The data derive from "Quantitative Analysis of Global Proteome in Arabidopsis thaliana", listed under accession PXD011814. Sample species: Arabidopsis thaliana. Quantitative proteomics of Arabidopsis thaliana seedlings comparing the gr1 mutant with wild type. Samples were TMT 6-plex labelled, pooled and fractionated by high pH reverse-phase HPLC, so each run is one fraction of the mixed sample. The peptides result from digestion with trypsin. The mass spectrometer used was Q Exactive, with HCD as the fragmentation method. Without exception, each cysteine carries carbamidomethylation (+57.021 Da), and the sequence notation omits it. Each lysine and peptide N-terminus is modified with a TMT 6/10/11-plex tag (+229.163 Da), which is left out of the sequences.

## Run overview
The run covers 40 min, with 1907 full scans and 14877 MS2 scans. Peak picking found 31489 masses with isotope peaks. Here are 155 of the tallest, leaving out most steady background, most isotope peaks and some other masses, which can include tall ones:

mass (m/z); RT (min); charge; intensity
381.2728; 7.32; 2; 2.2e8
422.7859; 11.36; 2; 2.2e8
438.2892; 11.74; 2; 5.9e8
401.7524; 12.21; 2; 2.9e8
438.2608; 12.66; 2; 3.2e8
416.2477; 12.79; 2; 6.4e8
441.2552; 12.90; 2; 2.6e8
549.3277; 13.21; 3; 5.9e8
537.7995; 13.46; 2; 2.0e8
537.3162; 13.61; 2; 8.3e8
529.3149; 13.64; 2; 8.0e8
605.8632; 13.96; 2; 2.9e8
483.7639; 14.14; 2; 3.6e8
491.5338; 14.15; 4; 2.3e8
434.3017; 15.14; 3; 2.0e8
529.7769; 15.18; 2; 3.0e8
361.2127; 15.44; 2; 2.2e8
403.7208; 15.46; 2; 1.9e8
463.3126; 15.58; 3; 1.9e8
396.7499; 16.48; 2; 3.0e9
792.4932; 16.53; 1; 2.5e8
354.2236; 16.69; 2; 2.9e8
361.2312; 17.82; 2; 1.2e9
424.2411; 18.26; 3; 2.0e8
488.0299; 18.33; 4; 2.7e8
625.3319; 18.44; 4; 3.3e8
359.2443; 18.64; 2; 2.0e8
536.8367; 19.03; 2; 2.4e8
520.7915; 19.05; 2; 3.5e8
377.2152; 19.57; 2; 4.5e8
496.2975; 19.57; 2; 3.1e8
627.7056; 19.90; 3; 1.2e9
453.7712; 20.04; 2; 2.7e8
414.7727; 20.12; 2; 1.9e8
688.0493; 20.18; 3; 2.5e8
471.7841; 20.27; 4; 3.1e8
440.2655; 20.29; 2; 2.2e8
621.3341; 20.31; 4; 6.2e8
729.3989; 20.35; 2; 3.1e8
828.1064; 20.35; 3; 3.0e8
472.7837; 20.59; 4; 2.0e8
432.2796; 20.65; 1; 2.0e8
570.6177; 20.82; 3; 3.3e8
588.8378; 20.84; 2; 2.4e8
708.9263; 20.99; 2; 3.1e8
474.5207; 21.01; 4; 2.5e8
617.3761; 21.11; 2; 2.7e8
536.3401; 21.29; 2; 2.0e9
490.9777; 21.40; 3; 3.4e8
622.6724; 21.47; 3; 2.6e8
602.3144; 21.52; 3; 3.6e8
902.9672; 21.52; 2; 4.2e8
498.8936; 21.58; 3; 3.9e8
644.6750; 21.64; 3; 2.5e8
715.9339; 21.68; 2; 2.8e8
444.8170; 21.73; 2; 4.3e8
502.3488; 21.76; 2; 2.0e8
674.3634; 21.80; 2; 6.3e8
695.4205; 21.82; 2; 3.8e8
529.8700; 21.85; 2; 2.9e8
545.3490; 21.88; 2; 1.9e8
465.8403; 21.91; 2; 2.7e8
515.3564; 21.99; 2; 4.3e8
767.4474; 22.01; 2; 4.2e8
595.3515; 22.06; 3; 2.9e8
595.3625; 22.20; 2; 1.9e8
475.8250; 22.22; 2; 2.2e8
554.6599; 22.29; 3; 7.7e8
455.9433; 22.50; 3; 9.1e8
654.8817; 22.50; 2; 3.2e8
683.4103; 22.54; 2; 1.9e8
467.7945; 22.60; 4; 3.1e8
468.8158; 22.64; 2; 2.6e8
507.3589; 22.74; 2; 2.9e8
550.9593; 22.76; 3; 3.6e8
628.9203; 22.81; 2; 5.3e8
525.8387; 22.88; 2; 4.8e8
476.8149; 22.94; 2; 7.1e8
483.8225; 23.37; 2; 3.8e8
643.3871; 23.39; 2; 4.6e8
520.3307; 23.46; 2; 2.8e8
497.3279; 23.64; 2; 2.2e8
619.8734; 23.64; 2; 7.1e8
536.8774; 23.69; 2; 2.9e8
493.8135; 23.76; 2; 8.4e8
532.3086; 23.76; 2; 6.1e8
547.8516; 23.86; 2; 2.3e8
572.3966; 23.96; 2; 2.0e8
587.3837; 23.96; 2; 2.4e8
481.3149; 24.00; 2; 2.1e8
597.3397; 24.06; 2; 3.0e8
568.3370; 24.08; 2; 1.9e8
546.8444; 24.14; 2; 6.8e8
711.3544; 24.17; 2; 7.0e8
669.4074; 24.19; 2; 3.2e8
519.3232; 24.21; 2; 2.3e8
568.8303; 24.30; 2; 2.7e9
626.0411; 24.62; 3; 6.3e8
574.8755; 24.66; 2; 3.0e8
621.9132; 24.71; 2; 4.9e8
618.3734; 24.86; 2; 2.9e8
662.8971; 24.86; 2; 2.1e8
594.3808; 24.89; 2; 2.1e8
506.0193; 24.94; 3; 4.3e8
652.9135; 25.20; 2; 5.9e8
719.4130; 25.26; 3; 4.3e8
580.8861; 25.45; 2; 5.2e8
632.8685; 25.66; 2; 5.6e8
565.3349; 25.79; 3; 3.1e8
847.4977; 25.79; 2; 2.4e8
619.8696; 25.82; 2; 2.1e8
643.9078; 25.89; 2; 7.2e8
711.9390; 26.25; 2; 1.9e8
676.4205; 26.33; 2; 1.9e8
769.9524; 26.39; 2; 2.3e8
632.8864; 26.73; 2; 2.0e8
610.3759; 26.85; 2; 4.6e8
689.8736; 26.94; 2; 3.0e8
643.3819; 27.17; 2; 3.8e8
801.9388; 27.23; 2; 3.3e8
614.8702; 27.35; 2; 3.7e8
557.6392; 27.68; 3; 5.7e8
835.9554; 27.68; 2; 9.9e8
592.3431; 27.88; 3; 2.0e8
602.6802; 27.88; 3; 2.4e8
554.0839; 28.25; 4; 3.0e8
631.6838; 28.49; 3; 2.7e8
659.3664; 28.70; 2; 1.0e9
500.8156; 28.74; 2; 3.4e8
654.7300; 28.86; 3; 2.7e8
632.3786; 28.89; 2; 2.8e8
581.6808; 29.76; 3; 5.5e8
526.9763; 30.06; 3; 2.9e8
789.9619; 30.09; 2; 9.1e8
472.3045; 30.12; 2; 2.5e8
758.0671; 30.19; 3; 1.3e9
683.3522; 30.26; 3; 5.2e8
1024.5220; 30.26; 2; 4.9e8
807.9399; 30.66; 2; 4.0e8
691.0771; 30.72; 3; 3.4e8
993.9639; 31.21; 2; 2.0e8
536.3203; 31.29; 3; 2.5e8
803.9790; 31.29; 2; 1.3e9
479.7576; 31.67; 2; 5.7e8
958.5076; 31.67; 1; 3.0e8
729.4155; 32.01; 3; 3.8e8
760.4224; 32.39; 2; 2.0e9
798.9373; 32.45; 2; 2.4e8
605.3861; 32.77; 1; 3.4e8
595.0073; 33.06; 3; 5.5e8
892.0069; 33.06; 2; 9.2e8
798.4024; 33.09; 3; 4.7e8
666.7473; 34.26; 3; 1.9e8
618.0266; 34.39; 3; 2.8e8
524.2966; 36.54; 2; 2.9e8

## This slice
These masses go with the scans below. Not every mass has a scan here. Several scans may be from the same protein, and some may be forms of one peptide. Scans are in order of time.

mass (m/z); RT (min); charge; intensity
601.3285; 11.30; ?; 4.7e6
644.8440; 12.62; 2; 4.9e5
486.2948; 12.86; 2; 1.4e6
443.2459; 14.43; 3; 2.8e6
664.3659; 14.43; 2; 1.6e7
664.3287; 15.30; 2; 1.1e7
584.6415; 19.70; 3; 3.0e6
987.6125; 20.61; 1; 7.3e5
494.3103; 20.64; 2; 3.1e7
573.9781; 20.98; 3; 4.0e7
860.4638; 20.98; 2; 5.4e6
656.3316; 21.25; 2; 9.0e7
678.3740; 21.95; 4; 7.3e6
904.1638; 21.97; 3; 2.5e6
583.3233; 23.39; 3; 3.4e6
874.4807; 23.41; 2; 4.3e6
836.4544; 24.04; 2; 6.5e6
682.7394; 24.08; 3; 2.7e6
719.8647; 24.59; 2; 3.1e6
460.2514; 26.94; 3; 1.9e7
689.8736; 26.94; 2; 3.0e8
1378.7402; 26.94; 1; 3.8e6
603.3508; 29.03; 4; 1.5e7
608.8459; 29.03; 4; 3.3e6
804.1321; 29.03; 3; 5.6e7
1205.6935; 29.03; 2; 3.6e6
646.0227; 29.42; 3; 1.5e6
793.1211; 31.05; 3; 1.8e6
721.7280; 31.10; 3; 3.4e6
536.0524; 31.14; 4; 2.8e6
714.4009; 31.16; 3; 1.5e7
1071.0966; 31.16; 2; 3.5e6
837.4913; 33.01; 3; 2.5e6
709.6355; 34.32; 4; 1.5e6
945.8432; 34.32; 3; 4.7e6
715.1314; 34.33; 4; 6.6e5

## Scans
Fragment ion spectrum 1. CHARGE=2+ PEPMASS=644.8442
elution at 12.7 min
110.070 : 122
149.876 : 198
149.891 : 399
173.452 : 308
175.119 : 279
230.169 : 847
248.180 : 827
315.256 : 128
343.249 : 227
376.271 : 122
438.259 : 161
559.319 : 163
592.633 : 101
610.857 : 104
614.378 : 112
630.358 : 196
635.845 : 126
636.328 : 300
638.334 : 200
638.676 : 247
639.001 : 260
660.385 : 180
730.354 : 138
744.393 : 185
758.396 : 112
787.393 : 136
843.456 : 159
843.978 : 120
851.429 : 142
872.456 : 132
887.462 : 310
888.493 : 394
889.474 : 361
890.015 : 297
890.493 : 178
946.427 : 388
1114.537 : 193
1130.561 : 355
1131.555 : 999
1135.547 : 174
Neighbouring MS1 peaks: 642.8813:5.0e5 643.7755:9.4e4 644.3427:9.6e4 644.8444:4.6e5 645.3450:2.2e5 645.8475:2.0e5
Proposed peptides:
1) LSEANQQNR, probability 0.98
Protein: Protein PTST, chloroplastic (PTST, Q94AX2)
Annotated peaks: y1 175.119, intact tag 230.169, a1 315.256, b1 343.249, b3 559.319, b4 630.358, parent-H2O^2 635.845, parent-NH3^2 636.328, y6 730.354, b5 744.393, b6 872.456, y8 946.427, b8 1114.537

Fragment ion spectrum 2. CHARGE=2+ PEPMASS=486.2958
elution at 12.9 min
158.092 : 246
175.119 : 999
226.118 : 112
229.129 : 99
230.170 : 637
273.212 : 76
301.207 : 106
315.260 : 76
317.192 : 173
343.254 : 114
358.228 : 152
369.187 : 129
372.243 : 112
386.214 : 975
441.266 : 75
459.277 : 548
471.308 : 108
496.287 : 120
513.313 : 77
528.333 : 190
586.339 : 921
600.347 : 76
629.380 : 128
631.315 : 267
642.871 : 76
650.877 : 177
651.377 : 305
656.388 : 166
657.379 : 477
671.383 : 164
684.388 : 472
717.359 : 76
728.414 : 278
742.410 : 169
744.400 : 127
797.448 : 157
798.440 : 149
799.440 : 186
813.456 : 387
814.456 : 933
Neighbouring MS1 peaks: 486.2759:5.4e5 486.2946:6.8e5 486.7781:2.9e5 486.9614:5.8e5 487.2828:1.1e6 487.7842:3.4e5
Proposed peptides:
1) AASPQIR, probability 0.85
Protein: KH domain-containing protein At2g38610 (At2g38610, Q9ZVI3) (or a close relative)
Annotated peaks: y1-NH3 158.092, y1 175.119, intact tag 230.170, a1 273.212, b1 301.207, b2 372.243, b3-H2O 441.266, b3 459.277, y4-NH3 496.287, y4 513.313, y5 600.347, a5 656.388, y6 671.383, b5 684.388

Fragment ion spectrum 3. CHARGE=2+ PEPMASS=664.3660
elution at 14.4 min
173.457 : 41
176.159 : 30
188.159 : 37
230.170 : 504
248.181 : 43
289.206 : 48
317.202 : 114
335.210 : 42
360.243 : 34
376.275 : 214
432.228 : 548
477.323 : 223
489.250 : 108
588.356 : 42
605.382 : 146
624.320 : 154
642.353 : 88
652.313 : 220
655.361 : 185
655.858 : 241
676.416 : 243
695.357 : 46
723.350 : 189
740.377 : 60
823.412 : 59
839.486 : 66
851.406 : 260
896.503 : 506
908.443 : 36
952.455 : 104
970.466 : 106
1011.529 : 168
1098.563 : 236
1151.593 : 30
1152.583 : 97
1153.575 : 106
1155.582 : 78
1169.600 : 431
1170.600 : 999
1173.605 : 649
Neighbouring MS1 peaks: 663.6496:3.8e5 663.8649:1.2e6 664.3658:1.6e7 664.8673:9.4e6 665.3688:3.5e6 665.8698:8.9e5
Proposed peptides:
1) SDGYAQTK, probability 0.99
Protein: Glutathione S-transferase L3 (GSTL3, Q9LZ06)
Annotated peaks: intact tag 230.170, a1 289.206, b1 317.202, y1 376.275, b2 432.228, y2 477.323, b3 489.250, y3-NH3 588.356, y3 605.382, a4 624.320, b4 652.313, parent-H2O^2 655.361, parent-NH3^2 655.858, y4 676.416, a5 695.357, b5 723.350, a6 823.412, y5 839.486, b6 851.406, y6 896.503, b7 952.455, y7 1011.529

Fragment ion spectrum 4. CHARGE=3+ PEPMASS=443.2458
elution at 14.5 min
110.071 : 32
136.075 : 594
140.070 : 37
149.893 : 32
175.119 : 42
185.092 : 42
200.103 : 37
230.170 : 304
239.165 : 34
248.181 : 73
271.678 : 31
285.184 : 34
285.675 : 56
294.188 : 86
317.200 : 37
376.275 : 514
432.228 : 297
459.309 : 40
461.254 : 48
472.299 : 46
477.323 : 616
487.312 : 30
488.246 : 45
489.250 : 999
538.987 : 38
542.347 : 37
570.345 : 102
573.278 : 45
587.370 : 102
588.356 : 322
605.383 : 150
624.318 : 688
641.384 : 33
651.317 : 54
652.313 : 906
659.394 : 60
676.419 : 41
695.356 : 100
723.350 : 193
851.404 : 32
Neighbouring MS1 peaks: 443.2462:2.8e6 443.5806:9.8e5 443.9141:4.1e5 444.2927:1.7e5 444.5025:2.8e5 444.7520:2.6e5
The same neutral mass as scan 3, in a different charge state and at about the same time. The peaks in common include scan 3's b3, b4, b5, b6, y1, y2, y3 and y4.
Proposed peptides:
1) SDGYAQTK, probability 0.99
Protein: Glutathione S-transferase L3 (GSTL3, Q9LZ06)
Annotated peaks: imm Y 136.075, internal AQ 200.103, intact tag 230.170, y2^2 239.165, y3-H2O^2 294.188, b1 317.200, y1 376.275, b2 432.228, y2-H2O 459.309, a3 461.254, y2 477.323, b3 489.250, y3-H2O 587.370, y3-NH3 588.356, y3 605.383, a4 624.318, b4 652.313, y4-NH3 659.394, y4 676.419, a5 695.356, b5 723.350, b6 851.404

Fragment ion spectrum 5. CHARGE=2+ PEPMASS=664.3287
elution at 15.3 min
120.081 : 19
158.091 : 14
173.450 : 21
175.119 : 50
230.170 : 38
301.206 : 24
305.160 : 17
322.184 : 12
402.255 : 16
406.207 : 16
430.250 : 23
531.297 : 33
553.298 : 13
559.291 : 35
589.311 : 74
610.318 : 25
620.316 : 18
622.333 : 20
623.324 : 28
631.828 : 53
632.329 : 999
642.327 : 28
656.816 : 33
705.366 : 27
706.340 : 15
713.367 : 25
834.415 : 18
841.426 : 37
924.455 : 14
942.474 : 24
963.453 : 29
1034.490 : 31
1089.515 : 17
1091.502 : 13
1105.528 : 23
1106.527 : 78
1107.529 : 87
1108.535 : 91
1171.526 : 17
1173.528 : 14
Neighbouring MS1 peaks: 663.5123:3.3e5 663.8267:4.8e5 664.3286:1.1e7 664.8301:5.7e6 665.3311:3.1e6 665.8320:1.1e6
Proposed peptides:
1) AEEM[Oxidation]AQTFR, probability 0.90
Protein: Small ribosomal subunit protein bS1c (RPS1, Q93VC7)
Annotated peaks: imm F 120.081, y1-NH3 158.091, y1 175.119, intact tag 230.170, b1 301.206, y2-NH3 305.160, y2 322.184, a2 402.255, y3-NH3 406.207, b2 430.250, a3 531.297, b3 559.291, y5 622.333, parent-CH4SO^2 632.329, b4-CH4SO 642.327, y6-CH4SO 705.366, b5-CH4SO 713.367, b6-CH4SO 841.426, b7-CH4SO 942.474, y8-CH4SO 963.453

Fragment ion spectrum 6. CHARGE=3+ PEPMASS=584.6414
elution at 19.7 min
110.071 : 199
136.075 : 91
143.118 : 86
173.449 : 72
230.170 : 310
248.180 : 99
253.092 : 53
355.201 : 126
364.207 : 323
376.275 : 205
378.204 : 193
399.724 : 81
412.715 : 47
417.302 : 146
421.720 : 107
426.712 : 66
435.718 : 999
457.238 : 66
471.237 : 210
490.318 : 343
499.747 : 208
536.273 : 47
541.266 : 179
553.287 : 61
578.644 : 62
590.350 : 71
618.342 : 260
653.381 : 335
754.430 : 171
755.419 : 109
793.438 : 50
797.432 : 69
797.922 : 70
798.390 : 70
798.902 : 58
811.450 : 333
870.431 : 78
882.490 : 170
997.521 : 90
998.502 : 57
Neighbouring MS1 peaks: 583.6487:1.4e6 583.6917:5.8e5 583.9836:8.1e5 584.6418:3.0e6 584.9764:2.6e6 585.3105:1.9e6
Proposed peptides:
1) LGW[Dioxidation]HDAGTYNK, probability 0.85
Protein: L-ascorbate peroxidase T, chloroplastic (APXT, Q42593) (or a close relative)
Annotated peaks: imm H 110.071, imm Y 136.075, intact tag 230.170, internal HD 253.092, y1 376.275, b4^2 378.204, b5-H2O^2 426.712, b5^2 435.718, b6^2 471.237, y2 490.318, b7^2 499.747, b8-H2O^2 541.266, parent-H2O^3 578.644, a3 590.350, b3 618.342, y3 653.381, y4 754.430, y5-H2O 793.438, y5 811.450, b5 870.431, y6 882.490, y7 997.521

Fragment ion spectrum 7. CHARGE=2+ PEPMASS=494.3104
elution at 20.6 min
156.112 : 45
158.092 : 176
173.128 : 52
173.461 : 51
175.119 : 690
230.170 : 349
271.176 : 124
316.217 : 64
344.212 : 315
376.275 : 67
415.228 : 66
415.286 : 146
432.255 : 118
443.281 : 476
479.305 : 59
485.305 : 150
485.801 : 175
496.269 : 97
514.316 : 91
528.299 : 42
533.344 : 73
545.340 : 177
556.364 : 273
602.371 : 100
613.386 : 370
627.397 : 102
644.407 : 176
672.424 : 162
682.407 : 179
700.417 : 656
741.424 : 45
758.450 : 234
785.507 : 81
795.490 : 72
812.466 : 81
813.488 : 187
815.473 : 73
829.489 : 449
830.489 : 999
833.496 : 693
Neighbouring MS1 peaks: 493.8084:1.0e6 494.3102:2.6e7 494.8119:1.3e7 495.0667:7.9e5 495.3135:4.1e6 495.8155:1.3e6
Proposed peptides:
1) NVIGSLR, probability 0.95
Protein: 14-3-3-like protein G-BOX factor 14 lambda (GRF6, P48349) (or a close relative)
Annotated peaks: y1-NH3 158.092, y1 175.119, intact tag 230.170, y2-NH3 271.176, a1 316.217, b1 344.212, y4-NH3 415.228, a2 415.286, y4 432.255, b2 443.281, parent-H2O^2 485.305, parent-NH3^2 485.801, y5 545.340, b3 556.364, b4 613.386, y6 644.407, a5 672.424, b5-H2O 682.407, b5 700.417, b6-H2O 795.490

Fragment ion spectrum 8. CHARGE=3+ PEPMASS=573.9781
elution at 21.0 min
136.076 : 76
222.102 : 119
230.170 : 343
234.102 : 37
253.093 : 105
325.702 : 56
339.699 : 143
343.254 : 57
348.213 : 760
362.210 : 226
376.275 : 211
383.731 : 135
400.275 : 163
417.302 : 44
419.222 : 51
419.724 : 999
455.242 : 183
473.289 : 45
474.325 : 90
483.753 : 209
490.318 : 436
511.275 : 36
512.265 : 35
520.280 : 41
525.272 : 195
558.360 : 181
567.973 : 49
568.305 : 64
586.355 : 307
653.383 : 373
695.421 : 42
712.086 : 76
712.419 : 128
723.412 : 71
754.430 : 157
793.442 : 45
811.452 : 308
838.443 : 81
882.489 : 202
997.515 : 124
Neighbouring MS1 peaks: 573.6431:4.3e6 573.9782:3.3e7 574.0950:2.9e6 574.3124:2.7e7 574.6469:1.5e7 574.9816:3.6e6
Relative to scan 6, this peptide measures about 31.99 Da lighter. The peaks in common include scan 6's y1, y2, y3, y4, y5, y6 and y7. Shifted by that mass, divided by the ion's charge: that scan's b3 to 586.355, b4^2 to 362.210, b5 to 838.443, b5^2 to 419.724, b6^2 to 455.242.
Proposed peptides:
1) LGWHDAGTYNK, probability 0.99
Protein: L-ascorbate peroxidase T, chloroplastic (APXT, Q42593) (or a close relative)
Annotated peaks: imm Y 136.076, intact tag 230.170, internal HD 253.093, b1 343.254, b4^2 362.210, y1 376.275, b2 400.275, b5^2 419.724, b6^2 455.242, y2-NH3 473.289, b7^2 483.753, y2 490.318, b8-H2O^2 525.272, a3 558.360, parent-H2O^3 567.973, parent-NH3^3 568.305, b3 586.355, y3 653.383, a4 695.421, b4 723.412, y4 754.430, y5-H2O 793.442, y5 811.452, b5 838.443, y6 882.489, y7 997.515

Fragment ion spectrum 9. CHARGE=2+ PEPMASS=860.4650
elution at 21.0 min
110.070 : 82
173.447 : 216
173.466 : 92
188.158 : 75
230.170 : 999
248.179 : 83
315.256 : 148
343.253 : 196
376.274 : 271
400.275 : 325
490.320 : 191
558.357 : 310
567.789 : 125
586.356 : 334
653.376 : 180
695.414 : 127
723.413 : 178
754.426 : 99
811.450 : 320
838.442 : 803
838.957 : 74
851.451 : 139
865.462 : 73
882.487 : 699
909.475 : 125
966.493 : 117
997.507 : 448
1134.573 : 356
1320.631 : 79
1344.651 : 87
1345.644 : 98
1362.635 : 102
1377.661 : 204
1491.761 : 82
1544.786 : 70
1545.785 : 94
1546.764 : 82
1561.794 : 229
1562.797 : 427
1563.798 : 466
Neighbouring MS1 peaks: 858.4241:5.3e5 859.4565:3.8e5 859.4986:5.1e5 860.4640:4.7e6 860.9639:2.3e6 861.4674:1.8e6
The same neutral mass as scan 8, in a different charge state and at about the same time. Shared peaks include scan 8's b5, y1, y2, y3, y4, y5, y6 and y7.
Proposed peptides:
1) LGWHDAGTYNK, probability 0.99
Protein: L-ascorbate peroxidase T, chloroplastic (APXT, Q42593) (or a close relative)
Annotated peaks: imm H 110.070, intact tag 230.170, a1 315.256, b1 343.253, y1 376.274, b2 400.275, y2 490.320, a3 558.357, y8^2 567.789, b3 586.356, y3 653.376, a4 695.414, b4 723.413, y4 754.426, y5 811.450, b5 838.442, parent-H2O^2 851.451, y6-NH3 865.462, y6 882.487, b6 909.475, b7 966.493, y7 997.507, y8 1134.573, y9 1320.631, b10 1344.651, b10 isotope 1345.644, y10 1377.661

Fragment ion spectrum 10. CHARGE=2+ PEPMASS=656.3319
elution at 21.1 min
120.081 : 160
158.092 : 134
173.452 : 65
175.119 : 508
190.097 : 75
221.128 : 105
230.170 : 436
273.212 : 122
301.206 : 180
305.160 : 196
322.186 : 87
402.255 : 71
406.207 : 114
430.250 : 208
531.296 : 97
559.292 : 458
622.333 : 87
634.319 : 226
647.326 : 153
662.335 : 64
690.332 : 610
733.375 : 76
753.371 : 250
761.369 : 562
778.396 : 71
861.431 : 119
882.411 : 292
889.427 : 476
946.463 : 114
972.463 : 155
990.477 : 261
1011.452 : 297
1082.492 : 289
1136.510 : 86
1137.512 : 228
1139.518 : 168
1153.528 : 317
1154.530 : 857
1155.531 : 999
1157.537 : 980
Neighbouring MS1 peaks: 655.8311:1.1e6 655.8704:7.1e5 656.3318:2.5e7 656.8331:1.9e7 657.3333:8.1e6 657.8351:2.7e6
Relative to scan 5, this peptide measures about 15.99 Da lighter. Recurring here: scan 5's b1, b2, b3, y1, y2 and y5.
Proposed peptides:
1) AEEMAQTFR, probability 0.99
Protein: Small ribosomal subunit protein bS1c (RPS1, Q93VC7)
Annotated peaks: imm F 120.081, y1-NH3 158.092, y1 175.119, intact tag 230.170, a1 273.212, b1 301.206, y2-NH3 305.160, y2 322.186, a2 402.255, y3-NH3 406.207, b2 430.250, a3 531.296, b3 559.292, y5 622.333, parent-H2O^2 647.326, a4 662.335, b4 690.332, a5 733.375, y6 753.371, b5 761.369, a6 861.431, y7 882.411, b6 889.427, b7-H2O 972.463, b7 990.477, y8 1011.452

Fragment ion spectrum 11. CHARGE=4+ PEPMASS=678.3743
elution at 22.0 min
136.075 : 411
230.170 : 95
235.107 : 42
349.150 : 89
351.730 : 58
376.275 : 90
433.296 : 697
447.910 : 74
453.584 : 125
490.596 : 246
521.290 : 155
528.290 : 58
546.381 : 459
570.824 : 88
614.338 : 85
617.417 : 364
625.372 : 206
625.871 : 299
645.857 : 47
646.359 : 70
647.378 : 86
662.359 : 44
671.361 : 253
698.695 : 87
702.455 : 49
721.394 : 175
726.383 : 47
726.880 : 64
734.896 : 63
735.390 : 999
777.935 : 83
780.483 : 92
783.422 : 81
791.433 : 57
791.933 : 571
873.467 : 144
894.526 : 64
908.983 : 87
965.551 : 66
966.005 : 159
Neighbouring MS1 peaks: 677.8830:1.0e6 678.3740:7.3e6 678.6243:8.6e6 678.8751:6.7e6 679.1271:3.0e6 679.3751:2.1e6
Proposed peptides:
1) KDHSDVSNQLYANYAIGK, probability 0.99
Protein: V-type proton ATPase subunit B3 (VHA-B3, Q8W4E2) (or a close relative)
Annotated peaks: imm Y 136.075, intact tag 230.170, internal YA 235.107, internal YAN 349.150, b2^2 351.730, y1 376.275, y2 433.296, b8^3 447.910, b9^3 490.596, b5^2 521.290, b10^3 528.290, y3 546.381, b6^2 570.824, b7^2 614.338, y4 617.417, b8-H2O^2 662.359, b8^2 671.361, b14^3 698.695, b2 702.455, b9-H2O^2 726.383, b9-NH3^2 726.880, b9^2 735.390, y5 780.483, b10-NH3^2 783.422, b10^2 791.933, b11^2 873.467, y6 894.526, b12^2 908.983, b13^2 966.005

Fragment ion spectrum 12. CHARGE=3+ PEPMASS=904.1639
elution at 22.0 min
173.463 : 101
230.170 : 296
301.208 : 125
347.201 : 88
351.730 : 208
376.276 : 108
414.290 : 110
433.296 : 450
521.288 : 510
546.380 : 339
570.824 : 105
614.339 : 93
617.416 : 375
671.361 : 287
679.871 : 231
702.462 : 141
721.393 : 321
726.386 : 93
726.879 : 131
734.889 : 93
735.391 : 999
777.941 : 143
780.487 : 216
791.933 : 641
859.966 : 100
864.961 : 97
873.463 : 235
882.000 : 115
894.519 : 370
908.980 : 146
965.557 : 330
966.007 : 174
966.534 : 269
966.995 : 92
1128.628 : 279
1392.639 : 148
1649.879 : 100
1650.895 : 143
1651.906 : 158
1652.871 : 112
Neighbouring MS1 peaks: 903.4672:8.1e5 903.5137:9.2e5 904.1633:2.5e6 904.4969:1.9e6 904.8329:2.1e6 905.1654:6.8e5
Same neutral mass as scan 11, at another charge and at about the same time. Shared peaks include that scan's b12^2, b13^2, y1, y2, y3, y4, y5 and y6.
Proposed peptides:
1) KDHSDVSNQLYANYAIGK, probability 0.99
Protein: V-type proton ATPase subunit B3 (VHA-B3, Q8W4E2) (or a close relative)
Annotated peaks: intact tag 230.170, b2^2 351.730, y1 376.276, y2 433.296, b5^2 521.288, y3 546.380, b6^2 570.824, b7^2 614.339, y4 617.416, b8^2 671.361, b2 702.462, b9-H2O^2 726.386, b9-NH3^2 726.879, b9^2 735.391, y5 780.487, b10^2 791.933, b11-NH3^2 864.961, b11^2 873.463, y6 894.519, b12^2 908.980, y7 965.557, b13^2 966.007, y8 1128.628, y13-H2O 1651.906, y13-NH3 1652.871

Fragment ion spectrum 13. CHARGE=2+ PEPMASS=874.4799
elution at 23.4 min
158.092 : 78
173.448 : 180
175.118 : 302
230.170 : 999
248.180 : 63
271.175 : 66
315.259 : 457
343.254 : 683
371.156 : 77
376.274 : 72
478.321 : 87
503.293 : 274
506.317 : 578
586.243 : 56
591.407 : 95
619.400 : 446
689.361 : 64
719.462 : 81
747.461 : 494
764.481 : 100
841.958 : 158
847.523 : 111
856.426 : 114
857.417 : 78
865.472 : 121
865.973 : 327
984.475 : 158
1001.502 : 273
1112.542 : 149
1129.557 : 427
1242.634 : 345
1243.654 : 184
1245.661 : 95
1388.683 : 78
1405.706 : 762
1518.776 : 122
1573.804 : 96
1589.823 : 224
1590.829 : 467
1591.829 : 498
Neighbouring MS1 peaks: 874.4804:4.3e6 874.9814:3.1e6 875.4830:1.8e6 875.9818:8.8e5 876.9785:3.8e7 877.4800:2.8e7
Proposed peptides:
1) IYLQQPSGESQLR, probability 0.99
Protein: Classical AGP protein (At5g11680, Q9LYG2)
Annotated peaks: y1-NH3 158.092, y1 175.118, intact tag 230.170, y2-NH3 271.175, a1 315.259, b1 343.254, internal PSGE 371.156, a2 478.321, y4 503.293, b2 506.317, internal PSGESQ 586.243, a3 591.407, b3 619.400, y6 689.361, a4 719.462, b4 747.461, parent-H2O^2 865.472, parent-NH3^2 865.973, y9-NH3 984.475, y9 1001.502, y10 1129.557, y11 1242.634, b9 1245.661, y12-NH3 1388.683, y12 1405.706

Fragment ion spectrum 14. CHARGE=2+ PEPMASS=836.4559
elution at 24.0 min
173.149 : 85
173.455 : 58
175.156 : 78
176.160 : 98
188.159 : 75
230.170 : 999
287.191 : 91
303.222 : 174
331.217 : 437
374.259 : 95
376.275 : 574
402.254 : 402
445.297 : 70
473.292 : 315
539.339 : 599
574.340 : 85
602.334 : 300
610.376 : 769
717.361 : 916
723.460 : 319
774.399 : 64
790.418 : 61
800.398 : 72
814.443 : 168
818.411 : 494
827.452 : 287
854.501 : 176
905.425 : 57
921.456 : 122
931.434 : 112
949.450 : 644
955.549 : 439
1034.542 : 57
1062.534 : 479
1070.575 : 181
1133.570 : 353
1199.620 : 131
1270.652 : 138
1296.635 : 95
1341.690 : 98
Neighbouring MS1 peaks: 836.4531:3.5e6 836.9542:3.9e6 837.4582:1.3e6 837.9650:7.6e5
Proposed peptides:
1) TAAEDTMLAYK, probability 0.50
2) TAAEDTMIAYK, probability 0.50
Protein: 14-3-3-like protein G-BOX factor 14 lambda (GRF6, P48349) (or a close relative)
Annotated peaks, assuming the first: intact tag 230.170, a1 303.222, b1 331.217, a2 374.259, y1 376.275, b2 402.254, a3 445.297, b3 473.292, y2 539.339, a4 574.340, b4 602.334, y3 610.376, b5 717.361, y4 723.460, a6 790.418, b6-H2O 800.398, b6 818.411, parent-H2O^2 827.452, y5 854.501, a7 921.456, b7-H2O 931.434, b7 949.450, y6 955.549, a8 1034.542, b8 1062.534, y7 1070.575, b9 1133.570, y8 1199.620, y9 1270.652, b10 1296.635, y10 1341.690

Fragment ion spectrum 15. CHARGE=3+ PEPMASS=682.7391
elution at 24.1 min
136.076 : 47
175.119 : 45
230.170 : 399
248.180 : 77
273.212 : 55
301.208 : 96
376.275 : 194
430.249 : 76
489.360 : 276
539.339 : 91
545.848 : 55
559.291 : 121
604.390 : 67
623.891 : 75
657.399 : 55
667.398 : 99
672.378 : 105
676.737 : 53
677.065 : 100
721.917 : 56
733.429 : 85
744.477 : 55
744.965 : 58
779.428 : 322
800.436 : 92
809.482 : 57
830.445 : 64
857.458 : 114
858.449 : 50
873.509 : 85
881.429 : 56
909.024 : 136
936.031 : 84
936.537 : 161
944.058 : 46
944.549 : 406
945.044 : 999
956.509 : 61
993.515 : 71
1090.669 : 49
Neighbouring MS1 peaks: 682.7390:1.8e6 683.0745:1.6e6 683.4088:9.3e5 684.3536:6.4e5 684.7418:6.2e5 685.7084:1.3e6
Proposed peptides:
1) AEELQGVKEDLK, probability 0.99
Protein: Mitochondrial import inner membrane translocase subunit TIM44-2 (TIM44-2, Q5XF06)
Annotated peaks: intact tag 230.170, a1 273.212, b1 301.208, y1 376.275, b2 430.249, y2 489.360, y5^2 545.848, b3 559.291, y3 604.390, y7^2 623.891, b8^2 657.399, b4 672.378, parent-H2O^3 676.737, parent-NH3^3 677.065, b9^2 721.917, y4 733.429, y9^2 744.477, b10^2 779.428, b5 800.436, b6 857.458, y11^2 873.509

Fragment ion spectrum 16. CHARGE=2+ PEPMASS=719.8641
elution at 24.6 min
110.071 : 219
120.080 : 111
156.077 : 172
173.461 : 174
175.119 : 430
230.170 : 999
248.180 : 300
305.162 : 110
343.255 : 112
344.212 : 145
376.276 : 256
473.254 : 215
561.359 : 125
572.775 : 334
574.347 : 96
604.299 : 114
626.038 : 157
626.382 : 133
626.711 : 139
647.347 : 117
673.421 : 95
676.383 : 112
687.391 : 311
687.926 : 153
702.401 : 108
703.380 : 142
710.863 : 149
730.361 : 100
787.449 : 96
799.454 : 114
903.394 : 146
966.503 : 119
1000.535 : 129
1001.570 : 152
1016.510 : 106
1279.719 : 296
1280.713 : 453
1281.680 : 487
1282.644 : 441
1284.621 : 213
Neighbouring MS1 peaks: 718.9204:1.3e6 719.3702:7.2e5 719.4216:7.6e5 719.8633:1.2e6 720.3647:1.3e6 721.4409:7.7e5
Proposed peptides:
1) NEMDPSLTFR, probability 0.99
Protein: Succinate dehydrogenase [ubiquinone] iron-sulfur subunit 2, mitochondrial (SDH2-2, Q8LB02) (or a close relative)
Annotated peaks: imm F 120.080, y1 175.119, intact tag 230.170, y2-NH3 305.162, b1 344.212, b2 473.254, b3 604.299, y6-H2O 702.401, y6-NH3 703.380, parent-H2O^2 710.863, b6 903.394, b7 1016.510

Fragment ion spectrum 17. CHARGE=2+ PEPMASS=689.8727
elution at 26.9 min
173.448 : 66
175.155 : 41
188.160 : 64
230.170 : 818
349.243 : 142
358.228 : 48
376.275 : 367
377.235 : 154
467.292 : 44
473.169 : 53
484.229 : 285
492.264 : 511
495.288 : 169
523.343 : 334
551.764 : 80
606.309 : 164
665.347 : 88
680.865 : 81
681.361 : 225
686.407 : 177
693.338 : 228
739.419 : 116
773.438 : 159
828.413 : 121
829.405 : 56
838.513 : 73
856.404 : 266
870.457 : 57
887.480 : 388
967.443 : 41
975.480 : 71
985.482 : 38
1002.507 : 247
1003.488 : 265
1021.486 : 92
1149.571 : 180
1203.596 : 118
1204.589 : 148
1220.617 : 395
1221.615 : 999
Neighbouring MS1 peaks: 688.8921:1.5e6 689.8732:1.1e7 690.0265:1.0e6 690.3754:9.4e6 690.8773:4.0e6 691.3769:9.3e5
Proposed peptides:
1) FDNSYFK, probability 0.99
Protein: L-ascorbate peroxidase T, chloroplastic (APXT, Q42593) (or a close relative)
Annotated peaks: intact tag 230.170, a1 349.243, y1 376.275, b1 377.235, b2 492.264, y2 523.343, b3 606.309, a4 665.347, parent-H2O^2 680.865, parent-NH3^2 681.361, y3 686.407, b4 693.338, y4 773.438, a5 828.413, b5 856.404, y5-NH3 870.457, y5 887.480, y6-NH3 985.482, y6 1002.507

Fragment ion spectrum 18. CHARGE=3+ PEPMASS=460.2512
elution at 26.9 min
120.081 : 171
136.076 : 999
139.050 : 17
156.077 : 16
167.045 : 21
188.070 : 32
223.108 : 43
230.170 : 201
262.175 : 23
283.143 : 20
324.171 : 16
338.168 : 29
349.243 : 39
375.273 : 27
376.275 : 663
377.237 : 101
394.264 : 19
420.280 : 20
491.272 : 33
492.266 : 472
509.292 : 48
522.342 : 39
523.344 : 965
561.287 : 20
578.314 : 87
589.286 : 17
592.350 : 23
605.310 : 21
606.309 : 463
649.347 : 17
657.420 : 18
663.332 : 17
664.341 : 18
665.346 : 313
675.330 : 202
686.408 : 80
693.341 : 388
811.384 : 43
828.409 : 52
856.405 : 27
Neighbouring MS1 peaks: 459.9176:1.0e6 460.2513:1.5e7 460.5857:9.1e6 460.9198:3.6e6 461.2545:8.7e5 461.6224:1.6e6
Same neutral mass as scan 17, at another charge and at about the same time. The peaks in common include that scan's b1, b2, b3, b4, b5, y1, y2 and y3.
Proposed peptides:
1) FDNSYFK, probability 0.99
Protein: L-ascorbate peroxidase T, chloroplastic (APXT, Q42593) (or a close relative)
Annotated peaks: imm F 120.081, imm Y 136.076, intact tag 230.170, y2^2 262.175, a1 349.243, y1 376.275, b1 377.237, b2 492.266, y2 523.344, a3 578.314, b3-NH3 589.286, b3 606.309, a4 665.346, b4-H2O 675.330, y3 686.408, b4 693.341, a5 828.409, b5 856.405

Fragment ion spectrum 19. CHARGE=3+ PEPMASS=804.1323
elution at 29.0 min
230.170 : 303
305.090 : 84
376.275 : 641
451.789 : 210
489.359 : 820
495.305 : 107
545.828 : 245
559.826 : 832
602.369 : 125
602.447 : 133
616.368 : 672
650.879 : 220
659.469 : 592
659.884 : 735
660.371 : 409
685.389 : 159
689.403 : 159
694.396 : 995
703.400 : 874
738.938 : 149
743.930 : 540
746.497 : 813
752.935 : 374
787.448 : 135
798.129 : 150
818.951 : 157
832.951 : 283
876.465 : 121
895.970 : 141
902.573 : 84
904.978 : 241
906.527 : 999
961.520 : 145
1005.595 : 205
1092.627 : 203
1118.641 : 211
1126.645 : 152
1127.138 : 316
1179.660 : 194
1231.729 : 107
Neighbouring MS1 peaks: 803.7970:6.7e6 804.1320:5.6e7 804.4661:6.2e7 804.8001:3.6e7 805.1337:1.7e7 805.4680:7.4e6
Proposed peptides:
1) SKVESELSSVCSGILK, probability 0.99
Protein: 14-3-3-like protein G-BOX factor 14 lambda (GRF6, P48349)
Annotated peaks: intact tag 230.170, internal CSG 305.090, y1 376.275, b4^2 451.789, y2 489.359, b5^2 495.305, b6^2 559.826, y3 602.447, b7^2 616.368, b8-H2O^2 650.879, y4 659.469, b8^2 659.884, b9-H2O^2 694.396, b9^2 703.400, b10-H2O^2 743.930, y5 746.497, b10^2 752.935, parent-H2O^3 798.129, b11^2 832.951, b12^2 876.465, b13-H2O^2 895.970, b4 902.573, b13^2 904.978, y6 906.527, b14^2 961.520, y7 1005.595, y8 1092.627, b6 1118.641, y9 1179.660, b7 1231.729

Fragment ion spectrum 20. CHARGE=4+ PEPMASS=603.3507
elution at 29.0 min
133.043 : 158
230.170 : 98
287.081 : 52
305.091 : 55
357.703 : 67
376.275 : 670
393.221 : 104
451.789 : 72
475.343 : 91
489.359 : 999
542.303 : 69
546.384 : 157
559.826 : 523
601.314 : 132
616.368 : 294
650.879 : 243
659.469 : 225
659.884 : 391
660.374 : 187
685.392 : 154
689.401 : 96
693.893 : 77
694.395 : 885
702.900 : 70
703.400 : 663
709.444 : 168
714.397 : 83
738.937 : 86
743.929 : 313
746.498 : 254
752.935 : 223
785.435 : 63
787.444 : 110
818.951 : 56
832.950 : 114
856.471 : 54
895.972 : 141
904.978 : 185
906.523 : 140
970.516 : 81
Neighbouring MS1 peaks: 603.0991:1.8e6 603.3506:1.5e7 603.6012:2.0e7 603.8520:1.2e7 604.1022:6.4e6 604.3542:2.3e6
Same neutral mass as scan 19, at another charge and at about the same time. The peaks in common include that scan's b10^2, b11^2, b13^2, y1, y2, y4, y5 and y6.
Proposed peptides:
1) SKVESELSSVCSGILK, probability 0.99
Protein: 14-3-3-like protein G-BOX factor 14 lambda (GRF6, P48349)
Annotated peaks: imm C(cam) 133.043, intact tag 230.170, internal CSG-H2O 287.081, internal CSG 305.091, y1 376.275, b4^2 451.789, y2 489.359, b6^2 559.826, b7^2 616.368, b8-H2O^2 650.879, y4 659.469, b8^2 659.884, b9-H2O^2 694.395, b9^2 703.400, b10-H2O^2 743.929, y5 746.498, b10^2 752.935, b11^2 832.950, b13-H2O^2 895.972, b13^2 904.978, y6 906.523

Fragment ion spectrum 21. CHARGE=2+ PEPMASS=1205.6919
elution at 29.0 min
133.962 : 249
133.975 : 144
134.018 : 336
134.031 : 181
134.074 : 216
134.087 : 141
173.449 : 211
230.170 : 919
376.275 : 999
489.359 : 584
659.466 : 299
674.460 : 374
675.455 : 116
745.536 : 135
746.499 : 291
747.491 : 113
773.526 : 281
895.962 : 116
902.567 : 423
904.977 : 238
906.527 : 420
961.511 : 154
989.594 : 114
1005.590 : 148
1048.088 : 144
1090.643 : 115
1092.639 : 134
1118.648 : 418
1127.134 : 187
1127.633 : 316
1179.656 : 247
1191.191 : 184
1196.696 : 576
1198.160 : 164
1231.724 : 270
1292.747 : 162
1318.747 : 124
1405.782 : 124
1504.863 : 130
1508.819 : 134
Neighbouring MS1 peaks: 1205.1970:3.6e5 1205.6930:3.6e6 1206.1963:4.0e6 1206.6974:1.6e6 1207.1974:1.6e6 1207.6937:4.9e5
The same neutral mass as scan 20, at another charge and at about the same time. Shared peaks include that scan's b13^2, y1, y2, y4, y5 and y6.
Proposed peptides:
1) SKVESELSSVCSGILK, probability 0.99
Protein: 14-3-3-like protein G-BOX factor 14 lambda (GRF6, P48349)
Annotated peaks: intact tag 230.170, y1 376.275, y2 489.359, y4 659.466, b2 674.460, a3 745.536, y5 746.499, b3 773.526, b13-H2O^2 895.962, b4 902.567, b13^2 904.977, y6 906.527, b14^2 961.511, b5 989.594, y7 1005.590, a6 1090.643, y8 1092.639, b6 1118.648, y9 1179.656, parent-H2O^2 1196.696, b7 1231.724, y10 1292.747, b8 1318.747, b9 1405.782, b10 1504.863, y12 1508.819

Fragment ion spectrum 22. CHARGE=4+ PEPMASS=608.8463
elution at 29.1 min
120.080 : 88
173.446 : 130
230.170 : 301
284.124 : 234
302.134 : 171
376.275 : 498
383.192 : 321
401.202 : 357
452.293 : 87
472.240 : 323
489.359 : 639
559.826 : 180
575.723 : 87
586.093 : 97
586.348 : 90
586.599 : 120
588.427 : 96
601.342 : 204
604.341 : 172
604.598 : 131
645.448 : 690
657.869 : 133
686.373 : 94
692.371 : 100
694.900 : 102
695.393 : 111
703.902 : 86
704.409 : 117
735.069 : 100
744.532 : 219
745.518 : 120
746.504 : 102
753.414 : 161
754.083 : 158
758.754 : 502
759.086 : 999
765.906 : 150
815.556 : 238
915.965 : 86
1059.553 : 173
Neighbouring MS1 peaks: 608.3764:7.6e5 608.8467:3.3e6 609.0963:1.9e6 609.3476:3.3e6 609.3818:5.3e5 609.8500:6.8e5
Proposed peptides: none found

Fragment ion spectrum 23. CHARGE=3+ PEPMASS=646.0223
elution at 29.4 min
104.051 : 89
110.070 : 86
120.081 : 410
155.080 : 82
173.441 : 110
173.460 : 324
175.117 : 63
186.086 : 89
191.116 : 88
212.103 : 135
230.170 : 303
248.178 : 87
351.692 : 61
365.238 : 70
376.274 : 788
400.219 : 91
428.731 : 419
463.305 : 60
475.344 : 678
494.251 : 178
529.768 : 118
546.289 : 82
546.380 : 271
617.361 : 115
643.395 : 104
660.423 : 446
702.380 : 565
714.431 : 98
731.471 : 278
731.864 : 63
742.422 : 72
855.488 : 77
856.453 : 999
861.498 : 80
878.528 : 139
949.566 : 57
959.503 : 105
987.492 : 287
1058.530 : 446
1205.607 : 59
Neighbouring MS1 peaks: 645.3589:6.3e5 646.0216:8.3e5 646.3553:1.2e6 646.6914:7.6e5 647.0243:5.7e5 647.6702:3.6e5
Proposed peptides:
1) VCGVGPGMAFANAVK, probability 0.99
Protein: Probable carbohydrate esterase At4g34215 (At4g34215, Q8L9J9)
Annotated peaks: imm M 104.051, imm F 120.081, internal GP 155.080, internal AN 186.086, internal GPG 212.103, intact tag 230.170, y1 376.274, y2 475.344, b3 546.289, y3 546.380, y4-NH3 643.395, y4 660.423, b5 702.380, y5-NH3 714.431, b7 856.453, y6-NH3 861.498, y6 878.528, y7 949.566, a8 959.503, b8 987.492, b9 1058.530, b10 1205.607

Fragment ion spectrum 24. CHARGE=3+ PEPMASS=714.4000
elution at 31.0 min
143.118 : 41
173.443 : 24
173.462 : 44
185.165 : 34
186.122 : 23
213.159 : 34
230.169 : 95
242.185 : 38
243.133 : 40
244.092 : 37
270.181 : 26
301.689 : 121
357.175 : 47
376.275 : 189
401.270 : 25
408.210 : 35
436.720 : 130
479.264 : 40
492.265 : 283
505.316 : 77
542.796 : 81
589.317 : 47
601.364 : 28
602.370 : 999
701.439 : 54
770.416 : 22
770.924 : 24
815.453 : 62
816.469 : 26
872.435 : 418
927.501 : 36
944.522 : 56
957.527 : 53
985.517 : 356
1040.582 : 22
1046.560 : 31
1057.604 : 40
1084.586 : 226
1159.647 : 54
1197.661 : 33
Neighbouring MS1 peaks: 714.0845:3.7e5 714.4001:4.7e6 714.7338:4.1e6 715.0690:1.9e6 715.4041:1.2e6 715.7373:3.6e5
Proposed peptides:
1) FDPPEGIVIENVPEK, probability 0.99
Protein: L-ascorbate peroxidase T, chloroplastic (APXT, Q42593)
Annotated peaks: internal IV-CO 185.165, internal IV 213.159, intact tag 230.169, internal IE 243.133, internal EN 244.092, internal GIV 270.181, y3^2 301.689, internal IEN 357.175, y1 376.275, b2 492.265, y2 505.316, b3 589.317, y3 602.370, y4 701.439, y13-H2O^2 816.469, b6 872.435, y6-NH3 927.501, y6 944.522, a7 957.527, b7 985.517, y7-NH3 1040.582, y7 1057.604, b8 1084.586, b9 1197.661

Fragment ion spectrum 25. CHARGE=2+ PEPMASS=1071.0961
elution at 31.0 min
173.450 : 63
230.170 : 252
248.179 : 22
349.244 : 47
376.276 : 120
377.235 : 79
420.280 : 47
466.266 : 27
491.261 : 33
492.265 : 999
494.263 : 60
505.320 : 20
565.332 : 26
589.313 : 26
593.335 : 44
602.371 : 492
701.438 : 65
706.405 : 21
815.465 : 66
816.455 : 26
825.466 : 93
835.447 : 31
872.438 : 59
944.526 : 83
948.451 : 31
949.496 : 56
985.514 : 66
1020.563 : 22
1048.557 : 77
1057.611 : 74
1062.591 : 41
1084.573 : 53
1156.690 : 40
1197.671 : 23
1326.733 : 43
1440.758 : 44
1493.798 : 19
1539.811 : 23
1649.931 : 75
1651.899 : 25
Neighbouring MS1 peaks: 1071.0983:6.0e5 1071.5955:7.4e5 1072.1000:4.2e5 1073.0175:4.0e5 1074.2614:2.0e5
Same neutral mass as scan 24, at another charge and at about the same time. Shared peaks include scan 24's b8, b9, y1, y2, y3, y4, y6 and y7.
Proposed peptides:
1) FDPPEGIVIENVPEK, probability 0.99
Protein: L-ascorbate peroxidase T, chloroplastic (APXT, Q42593)
Annotated peaks: intact tag 230.170, a1 349.244, y1 376.276, b1 377.235, b2 492.265, internal PPEGI 494.263, y2 505.320, b3 589.313, y3 602.371, y4 701.438, y13-H2O^2 816.455, y13^2 825.466, b6 872.438, y6 944.526, b7 985.514, y7 1057.611, parent-NH3^2 1062.591, b8 1084.573, y8 1156.690, b9 1197.671, b10 1326.733, b11 1440.758, b12 1539.811, y13 1649.931

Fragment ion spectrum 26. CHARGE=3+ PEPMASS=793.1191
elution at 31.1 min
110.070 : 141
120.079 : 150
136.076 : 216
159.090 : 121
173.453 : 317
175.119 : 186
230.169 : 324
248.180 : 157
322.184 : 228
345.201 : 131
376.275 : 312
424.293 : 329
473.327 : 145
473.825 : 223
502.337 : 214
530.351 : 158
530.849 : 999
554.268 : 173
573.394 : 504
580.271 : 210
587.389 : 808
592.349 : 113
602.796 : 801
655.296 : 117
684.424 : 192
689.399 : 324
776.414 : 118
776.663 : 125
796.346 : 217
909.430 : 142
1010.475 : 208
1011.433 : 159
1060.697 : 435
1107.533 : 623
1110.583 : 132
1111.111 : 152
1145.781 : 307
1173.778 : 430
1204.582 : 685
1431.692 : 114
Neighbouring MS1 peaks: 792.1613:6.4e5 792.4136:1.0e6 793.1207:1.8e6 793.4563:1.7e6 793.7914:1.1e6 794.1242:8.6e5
Proposed peptides:
1) KIFVGGLPPTLTDEEFR, probability 0.99
Protein: Heterogeneous nuclear ribonucleoprotein 1 (RNP1, Q8W034)
Annotated peaks: imm F 120.079, y1 175.119, intact tag 230.169, y2 322.184, b3^2 424.293, b4^2 473.825, b5^2 502.337, b6^2 530.849, y9^2 554.268, y4 580.271, b7^2 587.389, y10^2 602.796, y6 796.346, y7 909.430, y8 1010.475, b6 1060.697, y9 1107.533, a7 1145.781, b7 1173.778, y10 1204.582

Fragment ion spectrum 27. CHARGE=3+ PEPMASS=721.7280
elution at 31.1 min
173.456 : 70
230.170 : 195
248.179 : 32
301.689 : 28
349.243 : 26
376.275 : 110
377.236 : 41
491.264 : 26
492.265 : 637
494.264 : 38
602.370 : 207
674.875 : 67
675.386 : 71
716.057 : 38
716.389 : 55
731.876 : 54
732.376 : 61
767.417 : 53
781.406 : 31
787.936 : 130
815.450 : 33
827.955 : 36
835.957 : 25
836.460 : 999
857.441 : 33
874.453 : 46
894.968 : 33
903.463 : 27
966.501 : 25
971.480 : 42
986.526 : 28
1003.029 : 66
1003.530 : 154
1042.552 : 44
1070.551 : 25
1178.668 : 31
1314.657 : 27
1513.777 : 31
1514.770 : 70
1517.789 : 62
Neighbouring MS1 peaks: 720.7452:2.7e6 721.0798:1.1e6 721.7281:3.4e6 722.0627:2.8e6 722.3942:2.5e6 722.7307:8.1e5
Compared with scan 24, this peptide measures about 21.98 Da heavier. The peaks in common include scan 24's b2, y1, y3 and y3^2. Shifted by that mass: scan 24's y6 to 966.501.
Proposed peptides:
1) FDPPEGIVIENVPEK and a sodium ion in place of a proton (+21.982 Da), position not fixed by the fragments, probability 0.90
Protein: L-ascorbate peroxidase T, chloroplastic (APXT, Q42593)
Annotated peaks: intact tag 230.170, y3^2 301.689, a1 349.243, y1 376.275, b1 377.236, b2 492.265, y3 602.370, y10^2 674.875, parent-NH3^3 716.057, parent-NH3^3 isotope 716.389, y12^2 787.936, y13-NH3^2 827.955, y13^2 836.460, y6 966.501, y8 1178.668

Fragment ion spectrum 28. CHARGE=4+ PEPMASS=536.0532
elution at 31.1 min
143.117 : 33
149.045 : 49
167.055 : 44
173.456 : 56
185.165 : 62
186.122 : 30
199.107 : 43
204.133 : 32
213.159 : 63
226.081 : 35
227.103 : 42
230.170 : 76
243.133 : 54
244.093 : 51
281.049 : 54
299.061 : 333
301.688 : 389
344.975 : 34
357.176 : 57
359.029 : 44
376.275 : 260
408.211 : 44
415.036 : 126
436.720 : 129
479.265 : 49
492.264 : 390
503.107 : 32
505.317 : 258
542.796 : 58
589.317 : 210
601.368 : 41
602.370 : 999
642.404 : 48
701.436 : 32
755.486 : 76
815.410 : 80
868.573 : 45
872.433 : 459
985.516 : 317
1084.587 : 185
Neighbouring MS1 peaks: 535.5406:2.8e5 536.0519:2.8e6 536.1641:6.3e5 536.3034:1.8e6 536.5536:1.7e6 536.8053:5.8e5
The same neutral mass as scan 24, in a different charge state and at about the same time. Shared peaks include that scan's b6, b7, b8, y1, y2, y3, y3^2 and y4.
Proposed peptides:
1) FDPPEGIVIENVPEK, probability 0.99
Protein: L-ascorbate peroxidase T, chloroplastic (APXT, Q42593)
Annotated peaks: internal IV-CO 185.165, internal PE-CO 199.107, internal IV 213.159, internal EN-H2O 226.081, internal PE 227.103, intact tag 230.170, internal IE 243.133, internal EN 244.093, y3^2 301.688, internal IEN 357.176, y1 376.275, b2 492.264, y2 505.317, b3 589.317, y3 602.370, y4 701.436, b5 815.410, b6 872.433, b7 985.516, b8 1084.587

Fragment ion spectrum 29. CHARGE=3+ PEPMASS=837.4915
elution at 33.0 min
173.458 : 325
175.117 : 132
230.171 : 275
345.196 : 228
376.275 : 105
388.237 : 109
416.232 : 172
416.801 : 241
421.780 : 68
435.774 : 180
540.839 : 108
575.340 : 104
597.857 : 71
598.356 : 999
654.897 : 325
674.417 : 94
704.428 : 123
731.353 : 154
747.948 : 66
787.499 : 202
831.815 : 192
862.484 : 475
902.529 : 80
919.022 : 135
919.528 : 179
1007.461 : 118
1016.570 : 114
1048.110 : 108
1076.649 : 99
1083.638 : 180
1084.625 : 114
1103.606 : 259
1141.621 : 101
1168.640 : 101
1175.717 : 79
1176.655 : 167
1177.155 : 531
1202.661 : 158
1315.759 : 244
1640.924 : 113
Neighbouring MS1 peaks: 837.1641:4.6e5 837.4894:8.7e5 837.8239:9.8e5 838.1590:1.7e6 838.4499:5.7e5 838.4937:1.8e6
Proposed peptides:
1) DAPKPLDIVSNDIVLSSLR, probability 0.99
Protein: fructose-bisphosphatase (At5g64380, A0A1S5M0M6)
Annotated peaks: y1 175.117, intact tag 230.171, b1 345.196, a2 388.237, b2 416.232, b4^2 435.774, b6^2 540.839, y5 575.340, b7^2 598.356, b8^2 654.897, y6 674.417, b9^2 704.428, b10^2 747.948, y7 787.499, parent-NH3^3 831.815, b12^2 862.484, y8 902.529, b13^2 919.022, b13^2 isotope 919.528, y9 1016.570, y17^2 1048.110, y18^2 1083.638, y10 1103.606, y11 1202.661, y12 1315.759, y15 1640.924

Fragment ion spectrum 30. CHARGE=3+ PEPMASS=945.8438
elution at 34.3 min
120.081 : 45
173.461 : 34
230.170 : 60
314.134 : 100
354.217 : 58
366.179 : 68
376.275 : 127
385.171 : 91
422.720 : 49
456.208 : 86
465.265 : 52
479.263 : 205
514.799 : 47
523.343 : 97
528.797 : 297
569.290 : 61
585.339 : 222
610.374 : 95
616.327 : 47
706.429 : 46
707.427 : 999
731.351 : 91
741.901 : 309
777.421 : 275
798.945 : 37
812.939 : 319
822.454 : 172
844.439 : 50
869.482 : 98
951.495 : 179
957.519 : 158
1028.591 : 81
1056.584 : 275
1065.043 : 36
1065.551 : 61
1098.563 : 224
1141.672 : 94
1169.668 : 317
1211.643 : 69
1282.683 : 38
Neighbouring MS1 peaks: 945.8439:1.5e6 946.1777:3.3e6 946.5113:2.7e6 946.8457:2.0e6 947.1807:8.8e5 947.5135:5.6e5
Proposed peptides:
1) RDDDLLVLPTDAALFEDPSFK, probability 0.99
Protein: L-ascorbate peroxidase T, chloroplastic (APXT, Q42593)
Annotated peaks: imm F 120.081, intact tag 230.170, internal PTD 314.134, y4^2 354.217, b4^2 366.179, y1 376.275, internal PTDA 385.171, b5^2 422.720, internal PTDAA 456.208, b6^2 479.263, y2 523.343, b7^2 528.797, internal PTDAAL 569.290, b8^2 585.339, y3 610.374, b3 616.327, y4 707.427, b4 731.351, b11^2 741.901, b12^2 777.421, b13^2 812.939, y5 822.454, b5 844.439, b14^2 869.482, y6 951.495, b6 957.519, a7 1028.591, b7 1056.584, b17^2 1065.043, b17^2 isotope 1065.551, y7 1098.563, a8 1141.672, b8 1169.668, y8 1211.643, y9 1282.683

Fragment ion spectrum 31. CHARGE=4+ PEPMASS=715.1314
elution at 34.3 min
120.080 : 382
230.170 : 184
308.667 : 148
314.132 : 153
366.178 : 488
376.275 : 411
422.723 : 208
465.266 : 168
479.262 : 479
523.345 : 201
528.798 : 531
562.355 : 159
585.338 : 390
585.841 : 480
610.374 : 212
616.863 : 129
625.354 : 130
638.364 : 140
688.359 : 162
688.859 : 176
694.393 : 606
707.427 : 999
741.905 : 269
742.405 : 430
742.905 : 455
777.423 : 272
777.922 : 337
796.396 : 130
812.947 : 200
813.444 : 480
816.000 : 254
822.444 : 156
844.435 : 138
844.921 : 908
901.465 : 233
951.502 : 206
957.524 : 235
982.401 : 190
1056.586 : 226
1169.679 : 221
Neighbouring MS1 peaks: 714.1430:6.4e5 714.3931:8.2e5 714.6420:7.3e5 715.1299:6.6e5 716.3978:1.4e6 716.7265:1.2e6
Proposed peptides: none found

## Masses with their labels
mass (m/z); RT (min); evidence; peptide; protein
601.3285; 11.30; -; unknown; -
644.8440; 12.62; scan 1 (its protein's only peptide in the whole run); LSEANQQNR; PTST (rests on one peptide)
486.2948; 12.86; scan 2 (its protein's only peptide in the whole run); AASPQIR; At2g38610 (or a close relative) (rests on one peptide)
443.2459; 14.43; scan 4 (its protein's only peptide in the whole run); SDGYAQTK; GSTL3 (rests on one peptide)
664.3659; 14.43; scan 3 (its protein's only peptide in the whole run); SDGYAQTK; GSTL3 (rests on one peptide)
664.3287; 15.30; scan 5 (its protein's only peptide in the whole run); AEEM[Oxidation]AQTFR; RPS1 (rests on one peptide)
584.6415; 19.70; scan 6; LGW[Dioxidation]HDAGTYNK; APXT (or a close relative)
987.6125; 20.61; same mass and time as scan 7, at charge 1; NVIGSLR; GRF6 (or a close relative)
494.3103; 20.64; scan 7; NVIGSLR; GRF6 (or a close relative)
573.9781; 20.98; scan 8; LGWHDAGTYNK; APXT (or a close relative)
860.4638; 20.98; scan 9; LGWHDAGTYNK; APXT (or a close relative)
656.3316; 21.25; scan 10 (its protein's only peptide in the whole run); AEEMAQTFR; RPS1 (rests on one peptide)
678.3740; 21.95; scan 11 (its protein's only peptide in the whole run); KDHSDVSNQLYANYAIGK; VHA-B3 (or a close relative) (rests on one peptide)
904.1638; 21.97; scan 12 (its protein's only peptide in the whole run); KDHSDVSNQLYANYAIGK; VHA-B3 (or a close relative) (rests on one peptide)
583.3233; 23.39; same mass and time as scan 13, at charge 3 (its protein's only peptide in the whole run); IYLQQPSGESQLR; Classical AGP protein (Q9LYG2) (rests on one peptide)
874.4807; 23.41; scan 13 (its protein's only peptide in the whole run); IYLQQPSGESQLR; Classical AGP protein (Q9LYG2) (rests on one peptide)
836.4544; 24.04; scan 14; TAAEDTMLAYK (I or L uncertain); GRF6 (or a close relative)
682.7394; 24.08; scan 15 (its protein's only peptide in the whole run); AEELQGVKEDLK; TIM44-2 (rests on one peptide)
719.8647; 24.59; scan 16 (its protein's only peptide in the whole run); NEMDPSLTFR; SDH2-2 (or a close relative) (rests on one peptide)
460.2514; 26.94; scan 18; FDNSYFK; APXT (or a close relative)
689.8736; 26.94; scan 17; FDNSYFK; APXT (or a close relative)
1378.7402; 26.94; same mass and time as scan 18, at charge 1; FDNSYFK; APXT (or a close relative)
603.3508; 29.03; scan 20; SKVESELSSVCSGILK; GRF6
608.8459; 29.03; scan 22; unknown; -
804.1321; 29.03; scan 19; SKVESELSSVCSGILK; GRF6
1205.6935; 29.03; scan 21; SKVESELSSVCSGILK; GRF6
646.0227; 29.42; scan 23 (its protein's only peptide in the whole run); VCGVGPGMAFANAVK; At4g34215 (rests on one peptide)
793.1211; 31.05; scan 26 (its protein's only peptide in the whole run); KIFVGGLPPTLTDEEFR; RNP1 (rests on one peptide)
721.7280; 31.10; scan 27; FDPPEGIVIENVPEK + a sodium ion in place of a proton (+21.982 Da) (site open); APXT
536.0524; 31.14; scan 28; FDPPEGIVIENVPEK; APXT
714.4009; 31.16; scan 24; FDPPEGIVIENVPEK; APXT
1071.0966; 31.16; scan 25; FDPPEGIVIENVPEK; APXT
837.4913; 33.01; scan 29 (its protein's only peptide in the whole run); DAPKPLDIVSNDIVLSSLR; fructose-bisphosphatase (A0A1S5M0M6) (rests on one peptide)
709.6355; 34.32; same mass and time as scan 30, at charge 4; RDDDLLVLPTDAALFEDPSFK; APXT
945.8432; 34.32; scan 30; RDDDLLVLPTDAALFEDPSFK; APXT
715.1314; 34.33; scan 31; unknown; -

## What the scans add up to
- Scans 6, 8, 9, 17, 18, 24, 25, 27, 28 and 30: 4 peptides of L-ascorbate peroxidase T, chloroplastic (APXT, Q42593). These scans cover residues 109-119, 280-286, 292-312 and 343-357 of its 426 residues. 2 of the peptides could also come from a close relative.
- Scans 7, 14, 19, 20 and 21: 3 peptides of 14-3-3-like protein G-BOX factor 14 lambda (GRF6, P48349). These scans cover residues 57-63, 93-108 and 149-159 of its 248 residues. 2 of the peptides could also come from a close relative.